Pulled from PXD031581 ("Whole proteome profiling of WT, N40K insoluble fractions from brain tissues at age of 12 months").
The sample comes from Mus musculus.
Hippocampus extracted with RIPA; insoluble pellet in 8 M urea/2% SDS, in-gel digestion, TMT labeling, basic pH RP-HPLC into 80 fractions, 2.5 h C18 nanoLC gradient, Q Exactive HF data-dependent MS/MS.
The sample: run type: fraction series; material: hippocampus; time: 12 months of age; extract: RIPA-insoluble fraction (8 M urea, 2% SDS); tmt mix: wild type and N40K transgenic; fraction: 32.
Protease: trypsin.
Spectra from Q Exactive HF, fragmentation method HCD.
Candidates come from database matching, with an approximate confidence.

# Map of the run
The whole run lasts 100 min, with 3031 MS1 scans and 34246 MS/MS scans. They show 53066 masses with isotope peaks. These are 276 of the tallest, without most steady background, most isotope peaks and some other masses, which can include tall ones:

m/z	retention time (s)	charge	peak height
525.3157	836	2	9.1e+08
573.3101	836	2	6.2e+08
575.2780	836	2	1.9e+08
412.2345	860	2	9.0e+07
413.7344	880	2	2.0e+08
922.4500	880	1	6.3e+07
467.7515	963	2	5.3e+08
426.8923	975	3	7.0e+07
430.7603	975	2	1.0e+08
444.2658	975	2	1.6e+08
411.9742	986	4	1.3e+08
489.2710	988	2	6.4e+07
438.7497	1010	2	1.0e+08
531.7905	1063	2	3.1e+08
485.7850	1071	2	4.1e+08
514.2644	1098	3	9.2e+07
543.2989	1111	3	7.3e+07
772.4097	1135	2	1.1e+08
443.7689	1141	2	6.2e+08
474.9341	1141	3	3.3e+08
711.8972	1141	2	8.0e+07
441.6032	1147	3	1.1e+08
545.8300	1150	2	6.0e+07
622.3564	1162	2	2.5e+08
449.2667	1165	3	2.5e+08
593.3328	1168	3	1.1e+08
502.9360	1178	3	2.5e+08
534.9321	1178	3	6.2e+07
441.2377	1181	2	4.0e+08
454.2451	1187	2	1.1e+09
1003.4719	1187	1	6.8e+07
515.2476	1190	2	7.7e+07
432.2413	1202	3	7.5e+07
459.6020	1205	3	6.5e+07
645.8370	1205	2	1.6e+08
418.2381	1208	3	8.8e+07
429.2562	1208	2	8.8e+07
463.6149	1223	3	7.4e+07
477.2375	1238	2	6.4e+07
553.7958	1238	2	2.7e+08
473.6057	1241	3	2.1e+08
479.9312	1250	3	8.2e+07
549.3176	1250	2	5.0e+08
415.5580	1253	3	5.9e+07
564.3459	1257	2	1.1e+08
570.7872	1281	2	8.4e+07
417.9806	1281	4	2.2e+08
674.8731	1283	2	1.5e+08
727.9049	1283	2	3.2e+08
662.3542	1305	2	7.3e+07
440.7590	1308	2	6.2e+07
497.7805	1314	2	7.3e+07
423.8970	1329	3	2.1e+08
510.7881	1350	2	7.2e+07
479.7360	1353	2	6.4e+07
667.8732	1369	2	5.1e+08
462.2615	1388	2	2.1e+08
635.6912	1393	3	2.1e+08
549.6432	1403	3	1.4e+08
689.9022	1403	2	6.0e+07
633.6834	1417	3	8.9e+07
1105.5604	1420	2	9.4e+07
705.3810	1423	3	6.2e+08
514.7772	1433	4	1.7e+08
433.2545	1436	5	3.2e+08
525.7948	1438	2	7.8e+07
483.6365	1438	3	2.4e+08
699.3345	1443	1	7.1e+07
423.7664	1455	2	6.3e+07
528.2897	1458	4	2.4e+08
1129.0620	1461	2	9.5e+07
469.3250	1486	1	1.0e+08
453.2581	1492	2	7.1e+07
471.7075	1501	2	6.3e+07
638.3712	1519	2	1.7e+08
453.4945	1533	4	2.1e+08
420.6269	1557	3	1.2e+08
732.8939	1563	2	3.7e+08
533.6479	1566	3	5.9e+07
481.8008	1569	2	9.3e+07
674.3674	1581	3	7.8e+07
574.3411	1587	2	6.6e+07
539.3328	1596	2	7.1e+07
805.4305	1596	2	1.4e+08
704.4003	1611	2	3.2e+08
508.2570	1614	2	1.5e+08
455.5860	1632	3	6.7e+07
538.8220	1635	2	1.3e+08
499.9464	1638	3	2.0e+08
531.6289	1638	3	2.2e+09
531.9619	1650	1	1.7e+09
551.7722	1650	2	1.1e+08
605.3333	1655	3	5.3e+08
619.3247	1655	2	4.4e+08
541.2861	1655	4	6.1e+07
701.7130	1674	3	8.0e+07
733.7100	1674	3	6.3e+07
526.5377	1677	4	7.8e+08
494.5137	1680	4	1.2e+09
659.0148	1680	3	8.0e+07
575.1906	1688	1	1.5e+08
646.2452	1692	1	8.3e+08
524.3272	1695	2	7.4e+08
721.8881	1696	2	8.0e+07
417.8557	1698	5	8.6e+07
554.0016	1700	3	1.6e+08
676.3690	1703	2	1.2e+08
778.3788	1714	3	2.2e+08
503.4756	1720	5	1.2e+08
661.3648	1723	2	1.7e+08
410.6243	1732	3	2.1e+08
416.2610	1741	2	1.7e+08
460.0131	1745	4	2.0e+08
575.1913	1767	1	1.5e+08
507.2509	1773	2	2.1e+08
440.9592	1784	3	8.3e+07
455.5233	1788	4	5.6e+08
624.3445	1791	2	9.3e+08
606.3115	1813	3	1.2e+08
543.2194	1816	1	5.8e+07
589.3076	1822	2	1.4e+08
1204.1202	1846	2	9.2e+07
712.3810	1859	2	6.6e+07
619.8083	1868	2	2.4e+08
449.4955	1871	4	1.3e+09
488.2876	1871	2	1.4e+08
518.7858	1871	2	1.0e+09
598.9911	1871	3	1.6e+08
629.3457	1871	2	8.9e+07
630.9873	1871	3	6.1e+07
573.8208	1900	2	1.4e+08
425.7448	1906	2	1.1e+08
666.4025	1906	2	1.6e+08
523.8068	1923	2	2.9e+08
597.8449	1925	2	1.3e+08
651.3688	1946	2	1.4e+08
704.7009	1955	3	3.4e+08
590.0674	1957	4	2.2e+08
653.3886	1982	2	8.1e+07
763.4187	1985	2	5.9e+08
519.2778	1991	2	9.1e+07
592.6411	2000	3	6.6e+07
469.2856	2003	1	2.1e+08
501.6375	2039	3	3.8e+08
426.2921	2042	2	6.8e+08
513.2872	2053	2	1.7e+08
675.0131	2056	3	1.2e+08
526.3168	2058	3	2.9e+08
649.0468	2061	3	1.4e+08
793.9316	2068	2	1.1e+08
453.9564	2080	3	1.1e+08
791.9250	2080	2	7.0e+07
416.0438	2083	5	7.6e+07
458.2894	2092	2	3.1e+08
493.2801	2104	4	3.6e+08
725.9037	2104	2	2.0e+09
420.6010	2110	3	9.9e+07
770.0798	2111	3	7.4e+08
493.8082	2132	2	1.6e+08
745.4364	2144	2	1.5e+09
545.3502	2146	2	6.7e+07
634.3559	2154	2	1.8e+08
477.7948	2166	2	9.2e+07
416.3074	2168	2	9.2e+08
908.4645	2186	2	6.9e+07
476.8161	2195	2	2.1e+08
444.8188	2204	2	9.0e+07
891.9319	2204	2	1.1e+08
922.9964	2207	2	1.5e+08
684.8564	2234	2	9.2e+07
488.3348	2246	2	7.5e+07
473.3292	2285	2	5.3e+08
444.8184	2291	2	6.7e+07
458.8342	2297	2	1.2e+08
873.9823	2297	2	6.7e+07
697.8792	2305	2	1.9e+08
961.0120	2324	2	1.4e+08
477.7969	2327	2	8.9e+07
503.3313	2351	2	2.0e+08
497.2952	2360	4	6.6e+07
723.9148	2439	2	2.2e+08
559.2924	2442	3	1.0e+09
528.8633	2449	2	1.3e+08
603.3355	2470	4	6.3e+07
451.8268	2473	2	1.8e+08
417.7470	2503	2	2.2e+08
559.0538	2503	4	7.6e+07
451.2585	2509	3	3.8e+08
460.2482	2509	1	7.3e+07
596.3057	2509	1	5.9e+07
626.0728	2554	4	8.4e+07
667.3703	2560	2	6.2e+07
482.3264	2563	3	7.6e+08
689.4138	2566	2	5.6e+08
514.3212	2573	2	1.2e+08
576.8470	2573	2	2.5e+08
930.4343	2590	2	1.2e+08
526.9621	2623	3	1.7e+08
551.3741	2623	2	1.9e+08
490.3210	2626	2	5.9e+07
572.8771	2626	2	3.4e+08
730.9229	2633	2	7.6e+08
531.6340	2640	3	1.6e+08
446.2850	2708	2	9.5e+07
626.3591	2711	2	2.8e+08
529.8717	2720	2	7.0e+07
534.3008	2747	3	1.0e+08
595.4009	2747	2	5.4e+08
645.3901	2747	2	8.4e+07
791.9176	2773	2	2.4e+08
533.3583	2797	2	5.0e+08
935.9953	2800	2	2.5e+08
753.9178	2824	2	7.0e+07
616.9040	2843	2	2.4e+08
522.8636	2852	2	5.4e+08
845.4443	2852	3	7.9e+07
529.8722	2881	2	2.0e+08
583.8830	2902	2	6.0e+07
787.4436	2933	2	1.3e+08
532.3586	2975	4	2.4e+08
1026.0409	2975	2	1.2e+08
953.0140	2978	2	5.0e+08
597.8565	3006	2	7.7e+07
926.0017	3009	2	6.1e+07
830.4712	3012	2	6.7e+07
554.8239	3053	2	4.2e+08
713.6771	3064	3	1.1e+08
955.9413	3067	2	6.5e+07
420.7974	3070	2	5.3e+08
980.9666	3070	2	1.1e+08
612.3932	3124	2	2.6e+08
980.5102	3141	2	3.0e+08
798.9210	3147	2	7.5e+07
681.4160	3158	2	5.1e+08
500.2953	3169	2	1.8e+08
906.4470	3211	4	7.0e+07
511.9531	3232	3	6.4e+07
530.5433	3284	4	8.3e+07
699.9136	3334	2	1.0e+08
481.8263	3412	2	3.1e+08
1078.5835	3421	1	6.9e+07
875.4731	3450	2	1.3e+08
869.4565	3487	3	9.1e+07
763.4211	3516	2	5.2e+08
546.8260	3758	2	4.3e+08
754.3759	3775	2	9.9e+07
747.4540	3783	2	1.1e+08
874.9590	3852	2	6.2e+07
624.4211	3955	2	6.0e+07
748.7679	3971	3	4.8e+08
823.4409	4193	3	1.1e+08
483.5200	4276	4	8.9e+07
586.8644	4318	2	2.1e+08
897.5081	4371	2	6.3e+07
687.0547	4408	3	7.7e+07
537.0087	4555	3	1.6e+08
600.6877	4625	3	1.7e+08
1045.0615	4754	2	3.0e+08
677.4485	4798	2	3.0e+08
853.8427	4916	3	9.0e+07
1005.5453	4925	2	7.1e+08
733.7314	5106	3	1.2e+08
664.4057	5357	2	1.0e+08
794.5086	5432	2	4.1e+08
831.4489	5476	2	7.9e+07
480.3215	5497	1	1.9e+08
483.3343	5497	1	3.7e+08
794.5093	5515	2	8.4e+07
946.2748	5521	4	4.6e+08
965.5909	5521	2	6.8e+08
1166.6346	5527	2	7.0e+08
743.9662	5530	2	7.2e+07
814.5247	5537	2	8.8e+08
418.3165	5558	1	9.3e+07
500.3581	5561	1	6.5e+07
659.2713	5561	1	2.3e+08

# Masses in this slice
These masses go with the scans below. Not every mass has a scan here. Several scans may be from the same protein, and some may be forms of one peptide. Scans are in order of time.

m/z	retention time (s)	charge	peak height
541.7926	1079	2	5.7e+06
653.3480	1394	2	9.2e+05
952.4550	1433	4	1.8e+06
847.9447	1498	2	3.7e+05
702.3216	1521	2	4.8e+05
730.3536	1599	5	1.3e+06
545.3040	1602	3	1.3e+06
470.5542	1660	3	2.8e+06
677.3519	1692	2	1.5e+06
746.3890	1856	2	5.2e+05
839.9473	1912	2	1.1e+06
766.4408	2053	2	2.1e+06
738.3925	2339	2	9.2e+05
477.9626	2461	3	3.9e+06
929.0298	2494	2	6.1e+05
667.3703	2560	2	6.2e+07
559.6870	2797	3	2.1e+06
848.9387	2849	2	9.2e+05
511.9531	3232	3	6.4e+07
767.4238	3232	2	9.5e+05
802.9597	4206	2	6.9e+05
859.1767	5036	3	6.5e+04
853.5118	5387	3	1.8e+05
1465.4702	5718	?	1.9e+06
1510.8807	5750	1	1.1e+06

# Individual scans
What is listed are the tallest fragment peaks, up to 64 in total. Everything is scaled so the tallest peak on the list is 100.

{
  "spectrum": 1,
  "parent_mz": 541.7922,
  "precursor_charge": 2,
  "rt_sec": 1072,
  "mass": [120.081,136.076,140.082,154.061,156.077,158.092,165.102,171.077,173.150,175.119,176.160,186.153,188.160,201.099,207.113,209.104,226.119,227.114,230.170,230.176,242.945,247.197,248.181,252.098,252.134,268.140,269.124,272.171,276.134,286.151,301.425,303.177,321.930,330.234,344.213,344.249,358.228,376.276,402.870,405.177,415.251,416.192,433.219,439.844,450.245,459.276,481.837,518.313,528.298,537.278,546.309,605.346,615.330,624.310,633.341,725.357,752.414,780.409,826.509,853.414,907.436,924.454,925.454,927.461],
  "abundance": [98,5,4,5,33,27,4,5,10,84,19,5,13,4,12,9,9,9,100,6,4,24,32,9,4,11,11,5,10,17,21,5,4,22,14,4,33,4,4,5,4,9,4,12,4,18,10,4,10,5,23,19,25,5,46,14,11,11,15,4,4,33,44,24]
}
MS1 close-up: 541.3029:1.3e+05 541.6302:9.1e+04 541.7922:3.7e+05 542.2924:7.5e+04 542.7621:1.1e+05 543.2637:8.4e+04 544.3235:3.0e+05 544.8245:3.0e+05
Assignment: (tmt)-QTSSFQR (high, 99%)
Source protein: Diacylglycerol kinase eta (Dgkh, D3YXJ0)
Fragment matches: y1 175.119, y2 303.177, y3 450.245, y4 537.278, y5 624.310, y6 725.357, b1 358.228, b2 459.276, b3 546.309, b4 633.341, b5 780.409, y1-NH3 158.092, y2-NH3 286.151, y3-NH3 433.219, b3-H2O 528.298, b4-H2O 615.330, a1 330.234, a3 518.313, a4 605.346, a5 752.414, int(FQ) 276.134, immonium F 120.081, cleaved tag 230.170

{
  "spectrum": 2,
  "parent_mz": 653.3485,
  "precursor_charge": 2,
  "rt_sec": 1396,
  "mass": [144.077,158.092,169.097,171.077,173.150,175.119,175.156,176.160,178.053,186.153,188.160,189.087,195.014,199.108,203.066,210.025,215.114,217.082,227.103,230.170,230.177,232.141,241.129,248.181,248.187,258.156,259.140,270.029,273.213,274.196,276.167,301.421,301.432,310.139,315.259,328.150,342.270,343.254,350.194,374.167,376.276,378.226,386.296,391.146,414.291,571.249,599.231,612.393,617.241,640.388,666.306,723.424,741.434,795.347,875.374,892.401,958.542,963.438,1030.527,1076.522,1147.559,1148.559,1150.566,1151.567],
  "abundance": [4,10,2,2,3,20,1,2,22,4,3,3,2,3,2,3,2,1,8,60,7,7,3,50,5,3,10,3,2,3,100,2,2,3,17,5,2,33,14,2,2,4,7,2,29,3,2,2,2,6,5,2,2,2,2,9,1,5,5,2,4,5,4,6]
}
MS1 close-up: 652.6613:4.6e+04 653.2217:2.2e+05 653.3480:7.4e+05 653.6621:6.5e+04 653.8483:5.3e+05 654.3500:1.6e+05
Assignment: (tmt)-LAPETSSDTR (high, 99%)
Source protein: APC membrane recruitment protein 2 (Amer2, Q8CCJ4)
Fragment matches: y1 175.119, y2 276.167, y6 666.306, y7 795.347, y8 892.401, y9 963.438, b1 343.254, b2 414.291, b4 640.388, b5 741.434, b8 1030.527, y1-NH3 158.092, y2-H2O 258.156, y2-NH3 259.140, y3-NH3 374.167, y8-NH3 875.374, b5-H2O 723.424, a1 315.259, a2 386.296, a4 612.393, int(AP) 169.097, int(TS-H2O) 171.077, int(TS) 189.087, int(PE-CO) 199.108, int(SD) 203.066, int(DT) 217.082, int(PE) 227.103, int(PET-H2O) 310.139, int(PET) 328.150, int(TSSD) 391.146, int(PETSSD) 617.241, cleaved tag 230.170

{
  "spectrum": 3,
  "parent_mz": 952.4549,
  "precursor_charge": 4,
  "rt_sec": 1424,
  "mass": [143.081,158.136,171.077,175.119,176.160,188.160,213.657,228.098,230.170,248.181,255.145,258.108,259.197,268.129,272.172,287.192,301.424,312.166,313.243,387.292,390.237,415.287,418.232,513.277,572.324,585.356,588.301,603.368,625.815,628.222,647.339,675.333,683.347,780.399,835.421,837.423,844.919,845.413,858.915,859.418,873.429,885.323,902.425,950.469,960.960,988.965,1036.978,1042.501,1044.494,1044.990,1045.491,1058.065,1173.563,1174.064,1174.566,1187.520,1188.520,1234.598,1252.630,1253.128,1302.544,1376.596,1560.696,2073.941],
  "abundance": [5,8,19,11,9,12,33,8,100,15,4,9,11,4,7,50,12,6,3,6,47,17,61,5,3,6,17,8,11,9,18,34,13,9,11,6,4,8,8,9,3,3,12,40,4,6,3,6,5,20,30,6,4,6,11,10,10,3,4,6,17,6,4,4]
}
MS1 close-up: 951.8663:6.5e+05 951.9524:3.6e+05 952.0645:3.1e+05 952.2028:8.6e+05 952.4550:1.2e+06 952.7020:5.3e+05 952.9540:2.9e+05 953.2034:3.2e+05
Assignment: unidentified

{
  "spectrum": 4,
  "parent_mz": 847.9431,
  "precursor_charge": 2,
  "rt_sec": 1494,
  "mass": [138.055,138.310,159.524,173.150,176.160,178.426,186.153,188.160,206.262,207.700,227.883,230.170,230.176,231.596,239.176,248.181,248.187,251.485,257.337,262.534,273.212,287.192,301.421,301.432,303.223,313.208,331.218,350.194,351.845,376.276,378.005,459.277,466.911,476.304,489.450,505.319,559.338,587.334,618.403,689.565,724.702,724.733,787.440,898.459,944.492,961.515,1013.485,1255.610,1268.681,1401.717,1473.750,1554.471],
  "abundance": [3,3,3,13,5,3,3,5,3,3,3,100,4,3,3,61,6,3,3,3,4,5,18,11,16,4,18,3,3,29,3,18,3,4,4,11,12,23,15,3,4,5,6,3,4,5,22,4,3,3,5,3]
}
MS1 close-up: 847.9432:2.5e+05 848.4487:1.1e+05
Assignment: (tmt)-TQQM(ox)NNDLEK(tmt) (high, 99%)
Source protein: Girdin (Ccdc88a, Q5SNZ0)
Fragment matches: y1 376.276, y2 505.319, y3 618.403, y6 961.515, b1 331.218, b2 459.277, b3 587.334, y6-NH3 944.492, b6-CH4SO 898.459, b7-CH4SO 1013.485, b9-CH4SO 1255.610, a1 303.223, a3 559.338, cleaved tag 230.170

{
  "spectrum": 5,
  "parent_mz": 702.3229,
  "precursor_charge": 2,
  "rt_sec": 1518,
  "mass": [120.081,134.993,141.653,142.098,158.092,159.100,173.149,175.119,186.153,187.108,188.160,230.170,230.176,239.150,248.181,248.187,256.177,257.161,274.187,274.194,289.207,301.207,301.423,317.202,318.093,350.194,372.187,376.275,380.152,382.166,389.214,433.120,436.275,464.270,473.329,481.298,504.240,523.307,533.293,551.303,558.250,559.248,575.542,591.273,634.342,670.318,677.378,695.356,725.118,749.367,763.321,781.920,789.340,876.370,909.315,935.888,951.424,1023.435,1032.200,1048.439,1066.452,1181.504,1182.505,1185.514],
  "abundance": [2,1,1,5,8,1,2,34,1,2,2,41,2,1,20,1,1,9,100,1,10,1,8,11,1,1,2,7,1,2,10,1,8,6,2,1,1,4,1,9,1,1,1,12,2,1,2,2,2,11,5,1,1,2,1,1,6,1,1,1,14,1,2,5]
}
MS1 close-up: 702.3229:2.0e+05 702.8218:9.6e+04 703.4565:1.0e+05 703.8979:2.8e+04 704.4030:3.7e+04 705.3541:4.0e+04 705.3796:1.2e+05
Assignment: (tmt)-SFSM(ox)DSDDVR (high, 99%)
Source protein: Ankyrin repeat- and BTB/POZ domain-containing protein 3 (Abtb3, Q6GQW0)
Fragment matches: y1 175.119, y2 274.187, y3 389.214, y4 504.240, y5 591.273, b1 317.202, b2 464.270, b3 551.303, y1-NH3 158.092, y2-H2O 256.177, y2-NH3 257.161, y3-NH3 372.187, y7-CH4SO 789.340, y8-CH4SO 876.370, y9-CH4SO 1023.435, b3-H2O 533.293, b4-CH4SO 634.342, b5-CH4SO 749.367, b7-CH4SO 951.424, b8-CH4SO 1066.452, a1 289.207, a2 436.275, a3 523.307, parent-CH4SO++ 670.318, int(DSD) 318.093, int(DSDD) 433.120, immonium F 120.081, cleaved tag 230.170

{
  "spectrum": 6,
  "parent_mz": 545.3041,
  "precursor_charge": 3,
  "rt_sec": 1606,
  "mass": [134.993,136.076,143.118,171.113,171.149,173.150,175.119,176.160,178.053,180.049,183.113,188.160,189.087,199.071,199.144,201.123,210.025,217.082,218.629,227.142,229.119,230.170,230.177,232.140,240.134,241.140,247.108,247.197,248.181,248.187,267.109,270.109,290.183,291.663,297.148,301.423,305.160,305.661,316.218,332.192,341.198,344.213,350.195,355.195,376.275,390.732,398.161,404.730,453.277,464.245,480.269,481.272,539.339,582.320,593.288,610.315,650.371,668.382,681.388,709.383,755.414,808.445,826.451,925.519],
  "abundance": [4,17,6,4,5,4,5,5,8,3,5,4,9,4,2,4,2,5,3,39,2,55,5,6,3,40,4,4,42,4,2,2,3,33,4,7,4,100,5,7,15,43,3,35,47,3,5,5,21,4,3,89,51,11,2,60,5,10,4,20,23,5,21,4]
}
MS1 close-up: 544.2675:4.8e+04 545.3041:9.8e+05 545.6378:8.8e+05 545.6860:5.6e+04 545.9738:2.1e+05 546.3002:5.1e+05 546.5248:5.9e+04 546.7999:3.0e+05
Assignment: (tmt)-NHEVVASEYK(tmt) (high, 99%)
Source protein: Girdin (Ccdc88a, Q5SNZ0)
Fragment matches: y1 376.275, y2 539.339, y3 668.382, y4 755.414, y5 826.451, y6 925.519, b1 344.213, b2 481.272, b2++ 241.140, b3 610.315, b3++ 305.661, b4 709.383, b4++ 355.195, b5 808.445, b5++ 404.730, y3-H2O 650.371, b2-NH3 464.245, b3-NH3 593.288, b3-NH3++ 297.148, a1 316.218, a2 453.277, a3 582.320, a4 681.388, int(VA-CO) 143.118, int(VA) 171.113, int(VV-CO) 171.149, int(SE-CO) 189.087, int(SE-H2O) 199.071, int(VV) 199.144, int(EV-CO) 201.123, int(SE) 217.082, int(EV) 229.119, int(HE) 267.109, immonium Y 136.076, cleaved tag 230.170

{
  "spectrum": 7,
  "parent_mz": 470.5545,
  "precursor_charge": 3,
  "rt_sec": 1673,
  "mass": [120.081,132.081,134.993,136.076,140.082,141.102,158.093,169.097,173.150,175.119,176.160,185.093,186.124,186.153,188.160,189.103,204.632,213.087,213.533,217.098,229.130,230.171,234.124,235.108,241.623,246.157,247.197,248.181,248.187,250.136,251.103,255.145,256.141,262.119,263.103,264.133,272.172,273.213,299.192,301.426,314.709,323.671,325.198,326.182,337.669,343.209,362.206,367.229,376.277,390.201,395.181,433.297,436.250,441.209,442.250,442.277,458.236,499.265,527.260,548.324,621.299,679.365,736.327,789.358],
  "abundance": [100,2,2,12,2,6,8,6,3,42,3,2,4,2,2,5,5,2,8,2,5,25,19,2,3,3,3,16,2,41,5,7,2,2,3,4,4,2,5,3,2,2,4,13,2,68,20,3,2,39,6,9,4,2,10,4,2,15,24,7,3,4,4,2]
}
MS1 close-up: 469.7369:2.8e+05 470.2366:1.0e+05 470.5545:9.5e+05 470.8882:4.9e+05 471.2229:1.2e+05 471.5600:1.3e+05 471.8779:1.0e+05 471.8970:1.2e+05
Assignment: (tmt)-C(cam)HFDYDPAR (high, 99%)
Source protein: MAGUK p55 subfamily member 2 (Mpp2, Q9WV34)
Fragment matches: y1 175.119, y2 246.157, y3 343.209, y4 458.236, y5 621.299, y6 736.327, b1 390.201, b2 527.260, b2++ 264.133, b3++ 337.669, b4 789.358, b4++ 395.181, y1-NH3 158.093, y2-NH3 229.130, y3-H2O 325.198, y3-NH3 326.182, y4-NH3 441.209, a1 362.206, a2 499.265, int(PA-CO) 141.102, int(PA) 169.097, int(DP-CO) 185.093, int(DP) 213.087, int(FD-CO) 235.108, int(FD) 263.103, immonium F 120.081, immonium Y 136.076, cleaved tag 230.171

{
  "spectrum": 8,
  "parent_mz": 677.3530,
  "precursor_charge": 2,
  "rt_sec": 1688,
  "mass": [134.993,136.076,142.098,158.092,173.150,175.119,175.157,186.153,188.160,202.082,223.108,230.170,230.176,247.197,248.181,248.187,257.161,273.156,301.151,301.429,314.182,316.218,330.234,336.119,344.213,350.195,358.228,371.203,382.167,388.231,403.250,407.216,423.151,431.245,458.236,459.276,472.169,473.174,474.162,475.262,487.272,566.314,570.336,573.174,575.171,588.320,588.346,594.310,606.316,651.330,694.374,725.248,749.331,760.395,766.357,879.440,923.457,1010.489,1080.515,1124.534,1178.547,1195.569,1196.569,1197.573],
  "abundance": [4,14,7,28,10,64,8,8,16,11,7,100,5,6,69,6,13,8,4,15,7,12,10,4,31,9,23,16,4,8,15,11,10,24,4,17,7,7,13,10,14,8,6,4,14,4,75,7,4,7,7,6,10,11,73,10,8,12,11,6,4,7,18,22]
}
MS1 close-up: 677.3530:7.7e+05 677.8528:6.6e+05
Assignment: (tmt)-NSYGDISGGVR (high, 99%)
Source protein: Actin-binding LIM protein 1 (Ablim1, Q8K4G5)
Fragment matches: y1 175.119, y4 388.231, y5 475.262, y6 588.346, y8 760.395, y9 923.457, y10 1010.489, b1 344.213, b2 431.245, b3 594.310, b4 651.330, b5 766.357, b6 879.440, b9 1080.515, y1-NH3 158.092, y2-NH3 257.161, y3-NH3 314.182, y4-NH3 371.203, y5-NH3 458.236, y6-H2O 570.336, b5-NH3 749.331, a1 316.218, a2 403.250, a3 566.314, int(SGG) 202.082, int(SGGV) 301.151, int(YGD) 336.119, int(SYGD) 423.151, immonium Y 136.076, cleaved tag 230.170

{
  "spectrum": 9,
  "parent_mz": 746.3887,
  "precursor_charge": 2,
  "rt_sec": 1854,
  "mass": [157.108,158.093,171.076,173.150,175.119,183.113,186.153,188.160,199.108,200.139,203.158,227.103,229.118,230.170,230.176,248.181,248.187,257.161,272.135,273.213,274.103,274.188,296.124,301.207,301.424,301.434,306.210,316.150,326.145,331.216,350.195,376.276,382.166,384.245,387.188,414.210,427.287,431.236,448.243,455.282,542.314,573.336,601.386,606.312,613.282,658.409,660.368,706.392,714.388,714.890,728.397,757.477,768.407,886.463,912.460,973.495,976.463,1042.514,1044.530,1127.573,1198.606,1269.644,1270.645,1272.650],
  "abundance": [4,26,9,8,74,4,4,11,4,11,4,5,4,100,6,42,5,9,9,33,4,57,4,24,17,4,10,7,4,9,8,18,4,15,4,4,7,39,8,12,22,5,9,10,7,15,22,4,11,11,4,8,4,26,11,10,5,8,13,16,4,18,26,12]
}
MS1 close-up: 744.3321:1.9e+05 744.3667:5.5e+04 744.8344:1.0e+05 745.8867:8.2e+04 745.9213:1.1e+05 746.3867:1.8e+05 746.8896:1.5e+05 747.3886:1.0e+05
Assignment: (tmt)-AM(ox)ASPESGLEVR (high, 99%)
Source protein: Segment polarity protein dishevelled homolog DVL-3 (Dvl3, Q61062)
Fragment matches: y1 175.119, y2 274.188, y5 573.336, y6 660.368, y8 886.463, y9 973.495, y10 1044.530, b1 301.207, b2 448.243, b4 606.312, b8 976.463, y1-H2O 157.108, y1-NH3 158.093, y2-NH3 257.161, y11-CH4SO 1127.573, b2-CH4SO 384.245, b3-CH4SO 455.282, b4-CH4SO 542.314, b6-CH4SO 768.407, b8-CH4SO 912.460, a1 273.213, parent-CH4SO++ 714.388, int(ESG) 274.103, int(ESGL) 387.188, int(PESGLE) 613.282, cleaved tag 230.170, parent-CH4SO++ isotope 714.890

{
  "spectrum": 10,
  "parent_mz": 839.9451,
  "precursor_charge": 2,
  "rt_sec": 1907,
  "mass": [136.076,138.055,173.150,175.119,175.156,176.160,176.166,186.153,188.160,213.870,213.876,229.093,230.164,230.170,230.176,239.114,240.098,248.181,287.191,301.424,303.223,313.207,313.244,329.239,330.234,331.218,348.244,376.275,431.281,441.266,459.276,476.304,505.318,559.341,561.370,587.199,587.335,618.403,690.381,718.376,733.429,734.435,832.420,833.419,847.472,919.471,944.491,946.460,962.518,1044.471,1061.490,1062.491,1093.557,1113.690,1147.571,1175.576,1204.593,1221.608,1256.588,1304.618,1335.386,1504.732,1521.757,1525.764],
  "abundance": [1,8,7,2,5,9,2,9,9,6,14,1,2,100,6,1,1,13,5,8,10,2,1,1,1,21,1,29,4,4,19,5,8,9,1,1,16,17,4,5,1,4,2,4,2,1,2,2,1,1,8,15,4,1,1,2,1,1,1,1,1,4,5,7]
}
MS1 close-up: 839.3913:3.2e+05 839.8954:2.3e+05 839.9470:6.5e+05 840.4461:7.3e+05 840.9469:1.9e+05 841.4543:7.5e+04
Compared with scan 4, the neutral mass is about 16.00 Da lighter. The peaks in common include scan 4's b1, b2, b3, y1, y2 and y3.
Assignment: (tmt)-TQQMNNDLEK(tmt) (high, 99%)
Source protein: Girdin (Ccdc88a, Q5SNZ0)
Fragment matches: y1 376.275, y2 505.318, y3 618.403, y4 733.429, y5 847.472, b1 331.218, b2 459.276, b3 587.335, b4 718.376, b5 832.420, b6 946.460, b7 1061.490, y6-NH3 944.491, b2-H2O 441.266, b7-NH3 1044.471, a1 303.223, a2 431.281, a3 559.341, a4 690.381, cleaved tag 230.170

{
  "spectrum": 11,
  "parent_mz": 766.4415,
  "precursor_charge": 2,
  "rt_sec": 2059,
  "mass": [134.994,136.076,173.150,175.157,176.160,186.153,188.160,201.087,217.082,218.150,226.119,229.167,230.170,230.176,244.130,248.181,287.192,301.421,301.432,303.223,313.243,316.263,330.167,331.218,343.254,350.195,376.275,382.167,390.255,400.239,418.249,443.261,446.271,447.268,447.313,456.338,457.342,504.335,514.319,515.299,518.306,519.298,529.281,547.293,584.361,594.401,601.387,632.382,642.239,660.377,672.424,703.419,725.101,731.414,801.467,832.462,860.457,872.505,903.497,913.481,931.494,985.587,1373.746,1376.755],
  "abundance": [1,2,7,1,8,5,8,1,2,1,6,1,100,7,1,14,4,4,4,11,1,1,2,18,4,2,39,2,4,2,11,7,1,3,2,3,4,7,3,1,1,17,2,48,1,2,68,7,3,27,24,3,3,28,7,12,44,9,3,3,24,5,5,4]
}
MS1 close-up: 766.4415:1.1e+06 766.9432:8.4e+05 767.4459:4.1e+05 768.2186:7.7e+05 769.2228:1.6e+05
Assignment: (tmt)-TSELAEAPQK(tmt) (high, 99%)
Source protein: Girdin (Ccdc88a, Q5SNZ0)
Fragment matches: y1 376.275, y2 504.335, y3 601.387, y4 672.424, y5 801.467, y6 872.505, y7 985.587, b1 331.218, b2 418.249, b3 547.293, b4 660.377, b5 731.414, b6 860.457, b7 931.494, y3-NH3 584.361, b2-H2O 400.239, b3-H2O 529.281, b7-H2O 913.481, a1 303.223, a2 390.255, a3 519.298, a4 632.382, a5 703.419, a6 832.462, a7 903.497, int(AE) 201.087, int(SE) 217.082, int(PQ) 226.119, int(SEL) 330.167, cleaved tag 230.170

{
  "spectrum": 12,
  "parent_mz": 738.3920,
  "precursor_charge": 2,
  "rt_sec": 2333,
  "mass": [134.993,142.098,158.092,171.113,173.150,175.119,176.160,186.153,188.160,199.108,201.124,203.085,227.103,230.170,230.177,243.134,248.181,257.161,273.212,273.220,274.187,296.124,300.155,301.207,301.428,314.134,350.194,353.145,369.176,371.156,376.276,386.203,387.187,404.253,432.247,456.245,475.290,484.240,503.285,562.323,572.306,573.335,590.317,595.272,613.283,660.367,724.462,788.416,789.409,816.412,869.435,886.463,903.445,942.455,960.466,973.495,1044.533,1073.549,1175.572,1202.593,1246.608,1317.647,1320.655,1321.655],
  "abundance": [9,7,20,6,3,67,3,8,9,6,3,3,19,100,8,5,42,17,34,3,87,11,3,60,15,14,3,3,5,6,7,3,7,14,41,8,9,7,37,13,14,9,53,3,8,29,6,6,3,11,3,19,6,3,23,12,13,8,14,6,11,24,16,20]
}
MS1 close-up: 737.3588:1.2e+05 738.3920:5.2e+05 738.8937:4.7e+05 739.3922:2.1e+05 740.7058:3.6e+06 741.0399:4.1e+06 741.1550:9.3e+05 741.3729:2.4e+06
Compared with scan 9, this peptide measures about 15.99 Da lighter. Recurring here: scan 9's b1, y1, y2, y5, y6, y8, y9 and y10. Shifted by that mass: that scan's b2 to 432.247, b4 to 590.317, b8 to 960.466.
Assignment: (tmt)-AMASPESGLEVR (high, 99%)
Source protein: Segment polarity protein dishevelled homolog DVL-3 (Dvl3, Q61062)
Fragment matches: y1 175.119, y2 274.187, y5 573.335, y6 660.367, y7 789.409, y8 886.463, y9 973.495, y10 1044.533, y11 1175.572, b1 301.207, b2 432.247, b3 503.285, b4 590.317, b6 816.412, b7 903.445, b8 960.466, b9 1073.549, b10 1202.593, y1-NH3 158.092, y2-NH3 257.161, y3-NH3 386.203, y8-NH3 869.435, b4-H2O 572.306, b8-H2O 942.455, a1 273.212, a2 404.253, a3 475.290, a4 562.323, a6 788.416, int(GL) 171.113, int(PE-CO) 199.108, int(MA) 203.085, int(PE) 227.103, int(LE) 243.134, int(SPE-H2O) 296.124, int(GLE) 300.155, int(SPE) 314.134, int(PESG) 371.156, int(ESGL) 387.187, int(PESGL) 484.240, int(PESGLE) 613.283, cleaved tag 230.170

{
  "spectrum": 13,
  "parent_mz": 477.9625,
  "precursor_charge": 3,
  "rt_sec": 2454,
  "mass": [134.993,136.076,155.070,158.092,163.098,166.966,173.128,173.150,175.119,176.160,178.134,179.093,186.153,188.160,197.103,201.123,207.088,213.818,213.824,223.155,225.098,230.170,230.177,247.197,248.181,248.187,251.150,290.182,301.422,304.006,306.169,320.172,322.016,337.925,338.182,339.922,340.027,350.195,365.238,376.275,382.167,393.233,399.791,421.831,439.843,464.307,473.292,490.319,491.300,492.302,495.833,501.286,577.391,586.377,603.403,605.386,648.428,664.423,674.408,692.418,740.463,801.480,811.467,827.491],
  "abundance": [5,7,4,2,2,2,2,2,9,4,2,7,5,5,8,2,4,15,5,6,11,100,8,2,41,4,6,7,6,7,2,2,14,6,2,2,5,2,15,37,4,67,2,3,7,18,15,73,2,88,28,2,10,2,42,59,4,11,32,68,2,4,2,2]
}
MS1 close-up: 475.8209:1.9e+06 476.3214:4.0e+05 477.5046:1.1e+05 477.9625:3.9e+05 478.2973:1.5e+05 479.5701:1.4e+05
Assignment: (tmt)-YVISHLNK(tmt) (high, 99%)
Source protein: Rho GTPase-activating protein 35 (Arhgap35, Q91YM2)
Fragment matches: y1 376.275, y2 490.319, y3 603.403, y4 740.463, y5 827.491, b1 393.233, b2 492.302, b3 605.386, b4 692.418, y2-NH3 473.292, y3-NH3 586.377, b4-H2O 674.408, b5-H2O 811.467, a1 365.238, a2 464.307, a3 577.391, a4 664.423, int(IS-CO) 173.128, int(SH-CO) 197.103, int(IS) 201.123, int(SH-H2O) 207.088, int(HL-CO) 223.155, int(SH) 225.098, int(HL) 251.150, int(ISH-H2O) 320.172, int(ISH) 338.182, immonium Y 136.076, cleaved tag 230.170

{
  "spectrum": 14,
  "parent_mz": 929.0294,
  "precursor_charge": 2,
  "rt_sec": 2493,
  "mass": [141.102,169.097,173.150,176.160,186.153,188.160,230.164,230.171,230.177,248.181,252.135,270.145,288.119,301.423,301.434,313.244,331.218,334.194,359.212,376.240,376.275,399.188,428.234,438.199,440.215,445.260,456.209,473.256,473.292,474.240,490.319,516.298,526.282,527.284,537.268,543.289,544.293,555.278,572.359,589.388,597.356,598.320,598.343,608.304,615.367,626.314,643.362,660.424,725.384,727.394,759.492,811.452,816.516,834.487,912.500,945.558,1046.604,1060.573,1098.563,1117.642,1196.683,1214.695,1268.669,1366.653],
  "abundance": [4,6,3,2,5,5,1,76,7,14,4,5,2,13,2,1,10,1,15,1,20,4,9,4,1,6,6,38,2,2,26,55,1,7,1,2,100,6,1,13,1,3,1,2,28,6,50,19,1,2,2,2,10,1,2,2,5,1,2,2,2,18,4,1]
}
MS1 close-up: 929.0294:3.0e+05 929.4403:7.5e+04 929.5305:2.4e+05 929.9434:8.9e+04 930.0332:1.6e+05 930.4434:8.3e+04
Assignment: (tmt)-ENAVPATEGVAVNK(tmt) (high, 99%)
Source protein: TSC22 domain family protein 1 (Tsc22d1, E9QLZ1)
Fragment matches: y1 376.275, y2 490.319, y3 589.388, y4 660.424, y5 759.492, y6 816.516, y7 945.558, y8 1046.604, y9 1117.642, y10 1214.695, b1 359.212, b2 473.256, b3 544.293, b4 643.362, b6 811.452, b7 912.500, b9 1098.563, b11 1268.669, y2-NH3 473.292, y3-NH3 572.359, y10-H2O 1196.683, b3-H2O 526.282, a1 331.218, a2 445.260, a3 516.298, a4 615.367, int(PA-CO) 141.102, int(PA) 169.097, int(PAT-H2O) 252.135, int(PAT) 270.145, int(TEG) 288.119, int(PATE) 399.188, int(PATEG) 456.209, int(PATEGV) 555.278, cleaved tag 230.171

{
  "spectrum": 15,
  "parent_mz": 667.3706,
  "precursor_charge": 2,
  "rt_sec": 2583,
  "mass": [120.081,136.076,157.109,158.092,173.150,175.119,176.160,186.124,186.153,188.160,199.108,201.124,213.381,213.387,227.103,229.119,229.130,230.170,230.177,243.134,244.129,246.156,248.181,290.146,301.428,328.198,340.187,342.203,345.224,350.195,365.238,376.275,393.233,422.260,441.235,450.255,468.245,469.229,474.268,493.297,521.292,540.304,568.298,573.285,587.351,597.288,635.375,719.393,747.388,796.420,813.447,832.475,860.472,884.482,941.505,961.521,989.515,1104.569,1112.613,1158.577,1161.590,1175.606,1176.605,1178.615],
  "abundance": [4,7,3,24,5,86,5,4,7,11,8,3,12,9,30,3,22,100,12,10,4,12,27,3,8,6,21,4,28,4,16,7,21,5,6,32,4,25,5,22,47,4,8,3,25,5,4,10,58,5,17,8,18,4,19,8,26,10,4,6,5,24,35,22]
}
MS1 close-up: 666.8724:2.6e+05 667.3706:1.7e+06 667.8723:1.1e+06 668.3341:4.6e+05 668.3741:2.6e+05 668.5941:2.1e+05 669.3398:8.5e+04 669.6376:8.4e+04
Assignment: (tmt)-YGAPELEVAR (high, 99%)
Source protein: Serine incorporator 5 (Serinc5, Q8BHJ6)
Fragment matches: y1 175.119, y2 246.156, y3 345.224, y4 474.268, y5 587.351, y7 813.447, y8 884.482, y9 941.505, b1 393.233, b2 450.255, b3 521.292, b5 747.388, b6 860.472, b7 989.515, y1-H2O 157.109, y1-NH3 158.092, y2-NH3 229.130, y3-NH3 328.198, y7-NH3 796.420, a1 365.238, a2 422.260, a3 493.297, a5 719.393, a6 832.475, a7 961.521, int(PE-CO) 199.108, int(EV-CO) 201.124, int(PE) 227.103, int(EV) 229.119, int(EL) 243.134, int(PEL) 340.187, int(LEV) 342.203, int(PELE) 469.229, int(PELEV) 568.298, immonium Y 136.076, cleaved tag 230.170

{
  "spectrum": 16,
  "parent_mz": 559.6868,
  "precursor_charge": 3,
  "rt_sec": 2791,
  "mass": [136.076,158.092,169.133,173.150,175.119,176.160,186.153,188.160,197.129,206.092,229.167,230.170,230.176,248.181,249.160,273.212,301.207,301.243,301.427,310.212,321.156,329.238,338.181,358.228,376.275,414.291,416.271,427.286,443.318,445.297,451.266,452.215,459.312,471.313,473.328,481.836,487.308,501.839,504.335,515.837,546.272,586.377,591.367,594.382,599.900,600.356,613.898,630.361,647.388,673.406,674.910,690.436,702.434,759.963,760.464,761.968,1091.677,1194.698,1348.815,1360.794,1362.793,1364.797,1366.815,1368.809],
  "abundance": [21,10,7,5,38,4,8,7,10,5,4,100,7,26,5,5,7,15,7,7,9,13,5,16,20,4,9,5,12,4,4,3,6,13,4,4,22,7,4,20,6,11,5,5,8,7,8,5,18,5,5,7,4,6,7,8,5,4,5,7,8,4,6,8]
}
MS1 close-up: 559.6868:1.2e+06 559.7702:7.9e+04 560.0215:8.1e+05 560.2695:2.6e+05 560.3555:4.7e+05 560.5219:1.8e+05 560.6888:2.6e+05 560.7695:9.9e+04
Assignment: (tmt)-VSAVSK(tmt)PVLYR (high, 99%)
Source protein: Rho GTPase-activating protein 35 (Arhgap35, Q91YM2)
Fragment matches: y1 175.119, y2 338.181, y3 451.266, y5 647.388, y7 1091.677, y10 1348.815, y10++ 674.910, b1 329.238, b2 416.271, b3 487.308, b4 586.377, b5 673.406, b6++ 515.837, b8++ 613.898, y1-NH3 158.092, y2-NH3 321.156, y5-NH3 630.361, a1 301.243, a3 459.312, int(PVL) 310.212, immonium Y 136.076, cleaved tag 230.170

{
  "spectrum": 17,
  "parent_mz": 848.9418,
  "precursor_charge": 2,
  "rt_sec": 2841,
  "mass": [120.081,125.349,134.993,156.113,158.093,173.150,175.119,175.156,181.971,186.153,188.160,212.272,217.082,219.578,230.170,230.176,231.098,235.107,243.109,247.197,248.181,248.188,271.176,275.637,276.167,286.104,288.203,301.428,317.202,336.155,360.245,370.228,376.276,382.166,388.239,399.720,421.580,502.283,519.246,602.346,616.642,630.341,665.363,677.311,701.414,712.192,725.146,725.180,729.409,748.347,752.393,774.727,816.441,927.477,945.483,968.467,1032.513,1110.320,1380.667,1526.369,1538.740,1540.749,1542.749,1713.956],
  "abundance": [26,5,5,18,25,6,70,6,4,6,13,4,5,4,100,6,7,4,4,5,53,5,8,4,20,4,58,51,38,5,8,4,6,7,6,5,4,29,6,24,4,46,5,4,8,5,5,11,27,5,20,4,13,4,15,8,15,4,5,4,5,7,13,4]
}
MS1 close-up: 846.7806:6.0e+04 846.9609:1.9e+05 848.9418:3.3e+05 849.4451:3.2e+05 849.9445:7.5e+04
Assignment: (tmt)-SANQVSESFTELR (high, 99%)
Source protein: Protein hinderin (Kiaa1328, Q6NZK5)
Fragment matches: y1 175.119, y2 288.203, y5 665.363, y6 752.393, y8 968.467, y12 1380.667, b1 317.202, b2 388.239, b3 502.283, b4 630.341, b5 729.409, b6 816.441, b7 945.483, b8 1032.513, y1-NH3 158.093, y2-NH3 271.176, b2-H2O 370.228, b7-H2O 927.477, a2 360.245, a4 602.346, a5 701.414, int(SE) 217.082, int(TE) 231.098, int(SF) 235.107, int(NQ) 243.109, int(SFT) 336.155, immonium F 120.081, cleaved tag 230.170

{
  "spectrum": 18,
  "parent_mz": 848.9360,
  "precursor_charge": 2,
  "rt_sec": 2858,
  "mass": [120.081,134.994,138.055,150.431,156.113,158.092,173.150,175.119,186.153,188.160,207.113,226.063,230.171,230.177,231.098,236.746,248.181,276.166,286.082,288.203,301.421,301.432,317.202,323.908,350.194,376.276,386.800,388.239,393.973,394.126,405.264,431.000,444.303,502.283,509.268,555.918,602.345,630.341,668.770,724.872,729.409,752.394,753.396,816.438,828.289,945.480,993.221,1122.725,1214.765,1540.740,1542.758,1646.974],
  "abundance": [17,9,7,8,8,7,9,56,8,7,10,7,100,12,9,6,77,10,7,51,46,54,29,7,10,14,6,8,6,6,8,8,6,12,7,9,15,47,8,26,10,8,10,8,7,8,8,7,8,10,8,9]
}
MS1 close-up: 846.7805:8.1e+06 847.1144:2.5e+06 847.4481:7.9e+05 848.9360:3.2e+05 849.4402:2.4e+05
Same precursor as scan 17 and at about the same time. The peaks in common include scan 17's b3, b4, b5, b6, b7, y1, y2 and y6.
Assignment: (tmt)-SANQVSESFTELR (fairly high, 90%)
Source protein: Protein hinderin (Kiaa1328, Q6NZK5)
Fragment matches: y1 175.119, y2 288.203, y6 752.394, b1 317.202, b2 388.239, b3 502.283, b4 630.341, b5 729.409, b6 816.438, b7 945.480, y1-NH3 158.092, a4 602.345, immonium F 120.081, cleaved tag 230.171

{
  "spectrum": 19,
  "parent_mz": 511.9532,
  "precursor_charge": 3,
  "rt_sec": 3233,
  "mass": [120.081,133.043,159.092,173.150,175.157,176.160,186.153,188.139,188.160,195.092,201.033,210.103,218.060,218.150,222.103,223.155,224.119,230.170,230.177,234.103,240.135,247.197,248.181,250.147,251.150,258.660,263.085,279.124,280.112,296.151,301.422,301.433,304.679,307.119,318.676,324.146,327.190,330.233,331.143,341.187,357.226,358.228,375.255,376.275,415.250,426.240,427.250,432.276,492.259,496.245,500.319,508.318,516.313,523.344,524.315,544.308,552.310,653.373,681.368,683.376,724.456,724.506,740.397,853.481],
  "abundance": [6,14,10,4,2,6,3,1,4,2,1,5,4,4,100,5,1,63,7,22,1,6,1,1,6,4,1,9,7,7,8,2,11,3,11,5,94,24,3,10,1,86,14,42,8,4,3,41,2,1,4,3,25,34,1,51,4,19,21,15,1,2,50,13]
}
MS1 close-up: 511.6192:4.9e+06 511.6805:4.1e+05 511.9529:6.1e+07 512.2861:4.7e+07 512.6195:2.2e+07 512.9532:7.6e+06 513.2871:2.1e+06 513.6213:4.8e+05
Assignment: (tmt)-QWHLGC(cam)FK(tmt) (high, 99%)
Source protein: Actin-binding LIM protein 1 (Ablim1, Q8K4G5)
Fragment matches: y1 376.275, y2 523.344, y3 683.376, y4 740.397, y5 853.481, b1 358.228, b2 544.308, b3 681.368, b3++ 341.187, b5++ 426.240, a1 330.233, a2 516.313, a3 653.373, int(GC(cam)) 218.060, int(HL-CO) 223.155, int(HL) 251.150, int(WH-CO) 296.151, int(WH) 324.146, int(LGC(cam)) 331.143, immonium F 120.081, immonium C(cam) 133.043, immonium W 159.092, cleaved tag 230.170

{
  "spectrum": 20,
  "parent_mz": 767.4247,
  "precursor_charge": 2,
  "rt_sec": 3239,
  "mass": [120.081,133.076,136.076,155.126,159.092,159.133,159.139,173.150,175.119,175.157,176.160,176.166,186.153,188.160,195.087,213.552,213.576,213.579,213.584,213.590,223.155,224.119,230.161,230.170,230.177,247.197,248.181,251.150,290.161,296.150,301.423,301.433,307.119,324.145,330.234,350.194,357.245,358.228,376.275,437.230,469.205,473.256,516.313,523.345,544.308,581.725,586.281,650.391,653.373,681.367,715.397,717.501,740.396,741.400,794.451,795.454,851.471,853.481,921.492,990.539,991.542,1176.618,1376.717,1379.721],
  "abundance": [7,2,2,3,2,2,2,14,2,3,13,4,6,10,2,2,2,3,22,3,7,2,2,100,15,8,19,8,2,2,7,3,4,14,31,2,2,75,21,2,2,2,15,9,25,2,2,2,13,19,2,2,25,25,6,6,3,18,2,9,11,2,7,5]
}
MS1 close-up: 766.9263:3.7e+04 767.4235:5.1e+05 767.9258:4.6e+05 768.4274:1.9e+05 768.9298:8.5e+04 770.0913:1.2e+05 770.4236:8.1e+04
The same neutral mass as scan 19, at another charge and at about the same time. Shared peaks include scan 19's b1, b2, b3, y1, y2, y4 and y5.
Assignment: (tmt)-QWHLGC(cam)FK(tmt) (high, 99%)
Source protein: Actin-binding LIM protein 1 (Ablim1, Q8K4G5)
Fragment matches: y1 376.275, y2 523.345, y4 740.396, y5 853.481, y6 990.539, y7 1176.618, b1 358.228, b2 544.308, b3 681.367, b4 794.451, b5 851.471, a1 330.234, a2 516.313, a3 653.373, int(HL-CO) 223.155, int(HL) 251.150, int(WH-CO) 296.150, int(WH) 324.145, int(WHL) 437.230, immonium F 120.081, immonium W 159.092, cleaved tag 230.170, y6 isotope 991.542

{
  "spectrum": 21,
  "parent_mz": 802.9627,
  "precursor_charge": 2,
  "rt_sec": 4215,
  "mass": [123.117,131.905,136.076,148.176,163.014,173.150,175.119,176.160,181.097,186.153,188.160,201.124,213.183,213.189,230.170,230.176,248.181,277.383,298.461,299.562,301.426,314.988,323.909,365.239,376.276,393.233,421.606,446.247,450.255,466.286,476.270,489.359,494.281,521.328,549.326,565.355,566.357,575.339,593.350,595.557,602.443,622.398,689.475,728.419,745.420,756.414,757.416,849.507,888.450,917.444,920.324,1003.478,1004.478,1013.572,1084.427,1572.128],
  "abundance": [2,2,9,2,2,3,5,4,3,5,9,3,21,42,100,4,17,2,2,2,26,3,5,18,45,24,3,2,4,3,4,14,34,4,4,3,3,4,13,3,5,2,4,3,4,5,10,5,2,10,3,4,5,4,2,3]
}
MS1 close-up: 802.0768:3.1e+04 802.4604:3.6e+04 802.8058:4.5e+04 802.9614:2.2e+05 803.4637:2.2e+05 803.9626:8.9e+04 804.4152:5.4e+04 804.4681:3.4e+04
Assignment: (tmt)-YTVYC(cam)SLIK(tmt) (high, 99%)
Source protein: Eukaryotic translation initiation factor 3 subunit M (Eif3m, Q99JX4)
Fragment matches: y1 376.276, y2 489.359, y3 602.443, y4 689.475, y5 849.507, b1 393.233, b2 494.281, b3 593.350, b4 756.414, b6 1003.478, b2-H2O 476.270, b3-H2O 575.339, a1 365.239, a2 466.286, a3 565.355, a4 728.419, immonium Y 136.076, cleaved tag 230.170, b6 isotope 1004.478

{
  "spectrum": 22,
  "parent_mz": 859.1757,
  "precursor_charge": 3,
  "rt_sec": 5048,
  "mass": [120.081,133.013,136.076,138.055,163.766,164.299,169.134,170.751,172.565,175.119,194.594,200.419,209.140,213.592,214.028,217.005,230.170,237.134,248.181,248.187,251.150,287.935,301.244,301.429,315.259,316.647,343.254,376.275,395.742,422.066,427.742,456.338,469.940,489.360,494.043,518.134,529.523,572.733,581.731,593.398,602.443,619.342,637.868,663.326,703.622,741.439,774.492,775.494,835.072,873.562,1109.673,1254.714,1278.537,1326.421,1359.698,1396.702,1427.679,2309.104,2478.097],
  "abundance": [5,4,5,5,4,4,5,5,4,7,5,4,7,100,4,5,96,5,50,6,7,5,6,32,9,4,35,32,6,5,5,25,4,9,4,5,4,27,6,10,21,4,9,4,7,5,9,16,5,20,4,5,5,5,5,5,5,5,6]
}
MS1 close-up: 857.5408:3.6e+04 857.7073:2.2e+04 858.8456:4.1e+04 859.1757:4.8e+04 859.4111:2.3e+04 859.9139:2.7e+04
Assignment: (tmt)-ILHGGM(ox)VAQQGLLHVGDIIK(tmt) selected as M+2 (fairly high, 90%)
Source protein: MAGUK p55 subfamily member 2 (Mpp2, Q9WV34)
Fragment matches: y1 376.275, y2 489.360, y3 602.443, y5 774.492, y6 873.562, b1 343.254, b2 456.338, b3 593.398, b6++ 427.742, a1 315.259, cleaved tag 230.170, y5 isotope 775.494

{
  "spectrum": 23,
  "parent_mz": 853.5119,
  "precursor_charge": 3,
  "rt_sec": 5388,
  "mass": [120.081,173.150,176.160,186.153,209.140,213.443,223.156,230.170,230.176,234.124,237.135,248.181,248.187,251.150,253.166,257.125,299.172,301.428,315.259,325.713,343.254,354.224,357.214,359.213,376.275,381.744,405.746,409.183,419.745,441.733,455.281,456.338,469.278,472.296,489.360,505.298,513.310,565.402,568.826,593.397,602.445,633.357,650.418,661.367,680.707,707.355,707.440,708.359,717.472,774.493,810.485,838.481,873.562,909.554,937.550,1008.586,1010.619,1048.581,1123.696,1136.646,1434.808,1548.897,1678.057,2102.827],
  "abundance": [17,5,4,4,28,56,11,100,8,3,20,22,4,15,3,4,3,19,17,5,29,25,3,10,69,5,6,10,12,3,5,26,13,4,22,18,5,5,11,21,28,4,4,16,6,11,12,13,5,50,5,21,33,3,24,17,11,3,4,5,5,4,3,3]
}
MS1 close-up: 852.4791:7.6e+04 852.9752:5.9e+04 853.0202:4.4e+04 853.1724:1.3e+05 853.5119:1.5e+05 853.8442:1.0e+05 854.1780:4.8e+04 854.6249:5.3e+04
Assignment: (tmt)-ILHGGMVAQQGLLHVGDIIK(tmt) selected as M+1 (high, 99%)
Source protein: MAGUK p55 subfamily member 2 (Mpp2, Q9WV34)
Fragment matches: y1 376.275, y2 489.360, y3 602.445, y4 717.472, y5 774.493, y6 873.562, y7 1010.619, y8 1123.696, b1 343.254, b2 456.338, b3 593.397, b4 650.418, b4++ 325.713, b5 707.440, b5++ 354.224, b6 838.481, b6++ 419.745, b7 937.550, b7++ 469.278, b8 1008.586, b9 1136.646, b9++ 568.826, b11++ 661.367, b12 1434.808, a1 315.259, a3 565.402, a6 810.485, a7 909.554, int(HV-CO) 209.140, int(LH-CO) 223.156, int(HV) 237.135, int(LH) 251.150, int(QQ) 257.125, int(VAQ) 299.172, int(HVGD) 409.183, cleaved tag 230.170

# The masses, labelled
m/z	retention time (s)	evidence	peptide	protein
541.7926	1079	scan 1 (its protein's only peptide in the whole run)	(tmt)-QTSSFQR	Dgkh (rests on one peptide)
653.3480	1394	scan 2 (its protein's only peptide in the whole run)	(tmt)-LAPETSSDTR	Amer2 (rests on one peptide)
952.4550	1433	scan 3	unknown	-
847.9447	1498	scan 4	(tmt)-TQQM(ox)NNDLEK(tmt)	Ccdc88a
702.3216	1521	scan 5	(tmt)-SFSM(ox)DSDDVR	Abtb3
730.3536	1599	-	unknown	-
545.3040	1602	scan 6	(tmt)-NHEVVASEYK(tmt)	Ccdc88a
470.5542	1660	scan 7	(tmt)-C(cam)HFDYDPAR	Mpp2
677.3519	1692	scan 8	(tmt)-NSYGDISGGVR	Ablim1
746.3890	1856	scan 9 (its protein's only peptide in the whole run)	(tmt)-AM(ox)ASPESGLEVR	Dvl3 (rests on one peptide)
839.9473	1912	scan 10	(tmt)-TQQMNNDLEK(tmt)	Ccdc88a
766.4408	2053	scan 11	(tmt)-TSELAEAPQK(tmt)	Ccdc88a
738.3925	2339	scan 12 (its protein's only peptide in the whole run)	(tmt)-AMASPESGLEVR	Dvl3 (rests on one peptide)
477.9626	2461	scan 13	(tmt)-YVISHLNK(tmt)	Arhgap35
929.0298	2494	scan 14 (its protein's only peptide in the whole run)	(tmt)-ENAVPATEGVAVNK(tmt)	Tsc22d1 (rests on one peptide)
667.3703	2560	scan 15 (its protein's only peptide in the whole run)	(tmt)-YGAPELEVAR	Serinc5 (rests on one peptide)
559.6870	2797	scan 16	(tmt)-VSAVSK(tmt)PVLYR	Arhgap35
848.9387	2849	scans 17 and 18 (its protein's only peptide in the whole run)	(tmt)-SANQVSESFTELR	Kiaa1328 (rests on one peptide)
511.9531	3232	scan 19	(tmt)-QWHLGC(cam)FK(tmt)	Ablim1
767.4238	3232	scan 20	(tmt)-QWHLGC(cam)FK(tmt)	Ablim1
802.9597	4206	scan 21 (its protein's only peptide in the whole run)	(tmt)-YTVYC(cam)SLIK(tmt)	Eif3m (rests on one peptide)
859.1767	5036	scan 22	(tmt)-ILHGGM(ox)VAQQGLLHVGDIIK(tmt) selected as M+2	Mpp2
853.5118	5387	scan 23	(tmt)-ILHGGMVAQQGLLHVGDIIK(tmt) selected as M+1	Mpp2
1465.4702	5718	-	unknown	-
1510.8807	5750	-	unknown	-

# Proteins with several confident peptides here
- Scans 4, 6, 10 and 11: 3 peptides of Girdin (Ccdc88a, Q5SNZ0). These scans cover residues 439-448, 918-927 and 1232-1241 of its 1873 residues.
- Scans 7, 22 and 23: 2 peptides of MAGUK p55 subfamily member 2 (Mpp2, Q9WV34). These scans cover residues 167-186 and 232-240 of its 552 residues.
- Scans 8, 19 and 20: 2 peptides of Actin-binding LIM protein 1 (Ablim1, Q8K4G5). These scans cover residues 245-252 and 759-769 of its 861 residues.
- Scans 13 and 16: 2 peptides of Rho GTPase-activating protein 35 (Arhgap35, Q91YM2). These scans cover residues 1149-1159 and 1374-1381 of its 1499 residues.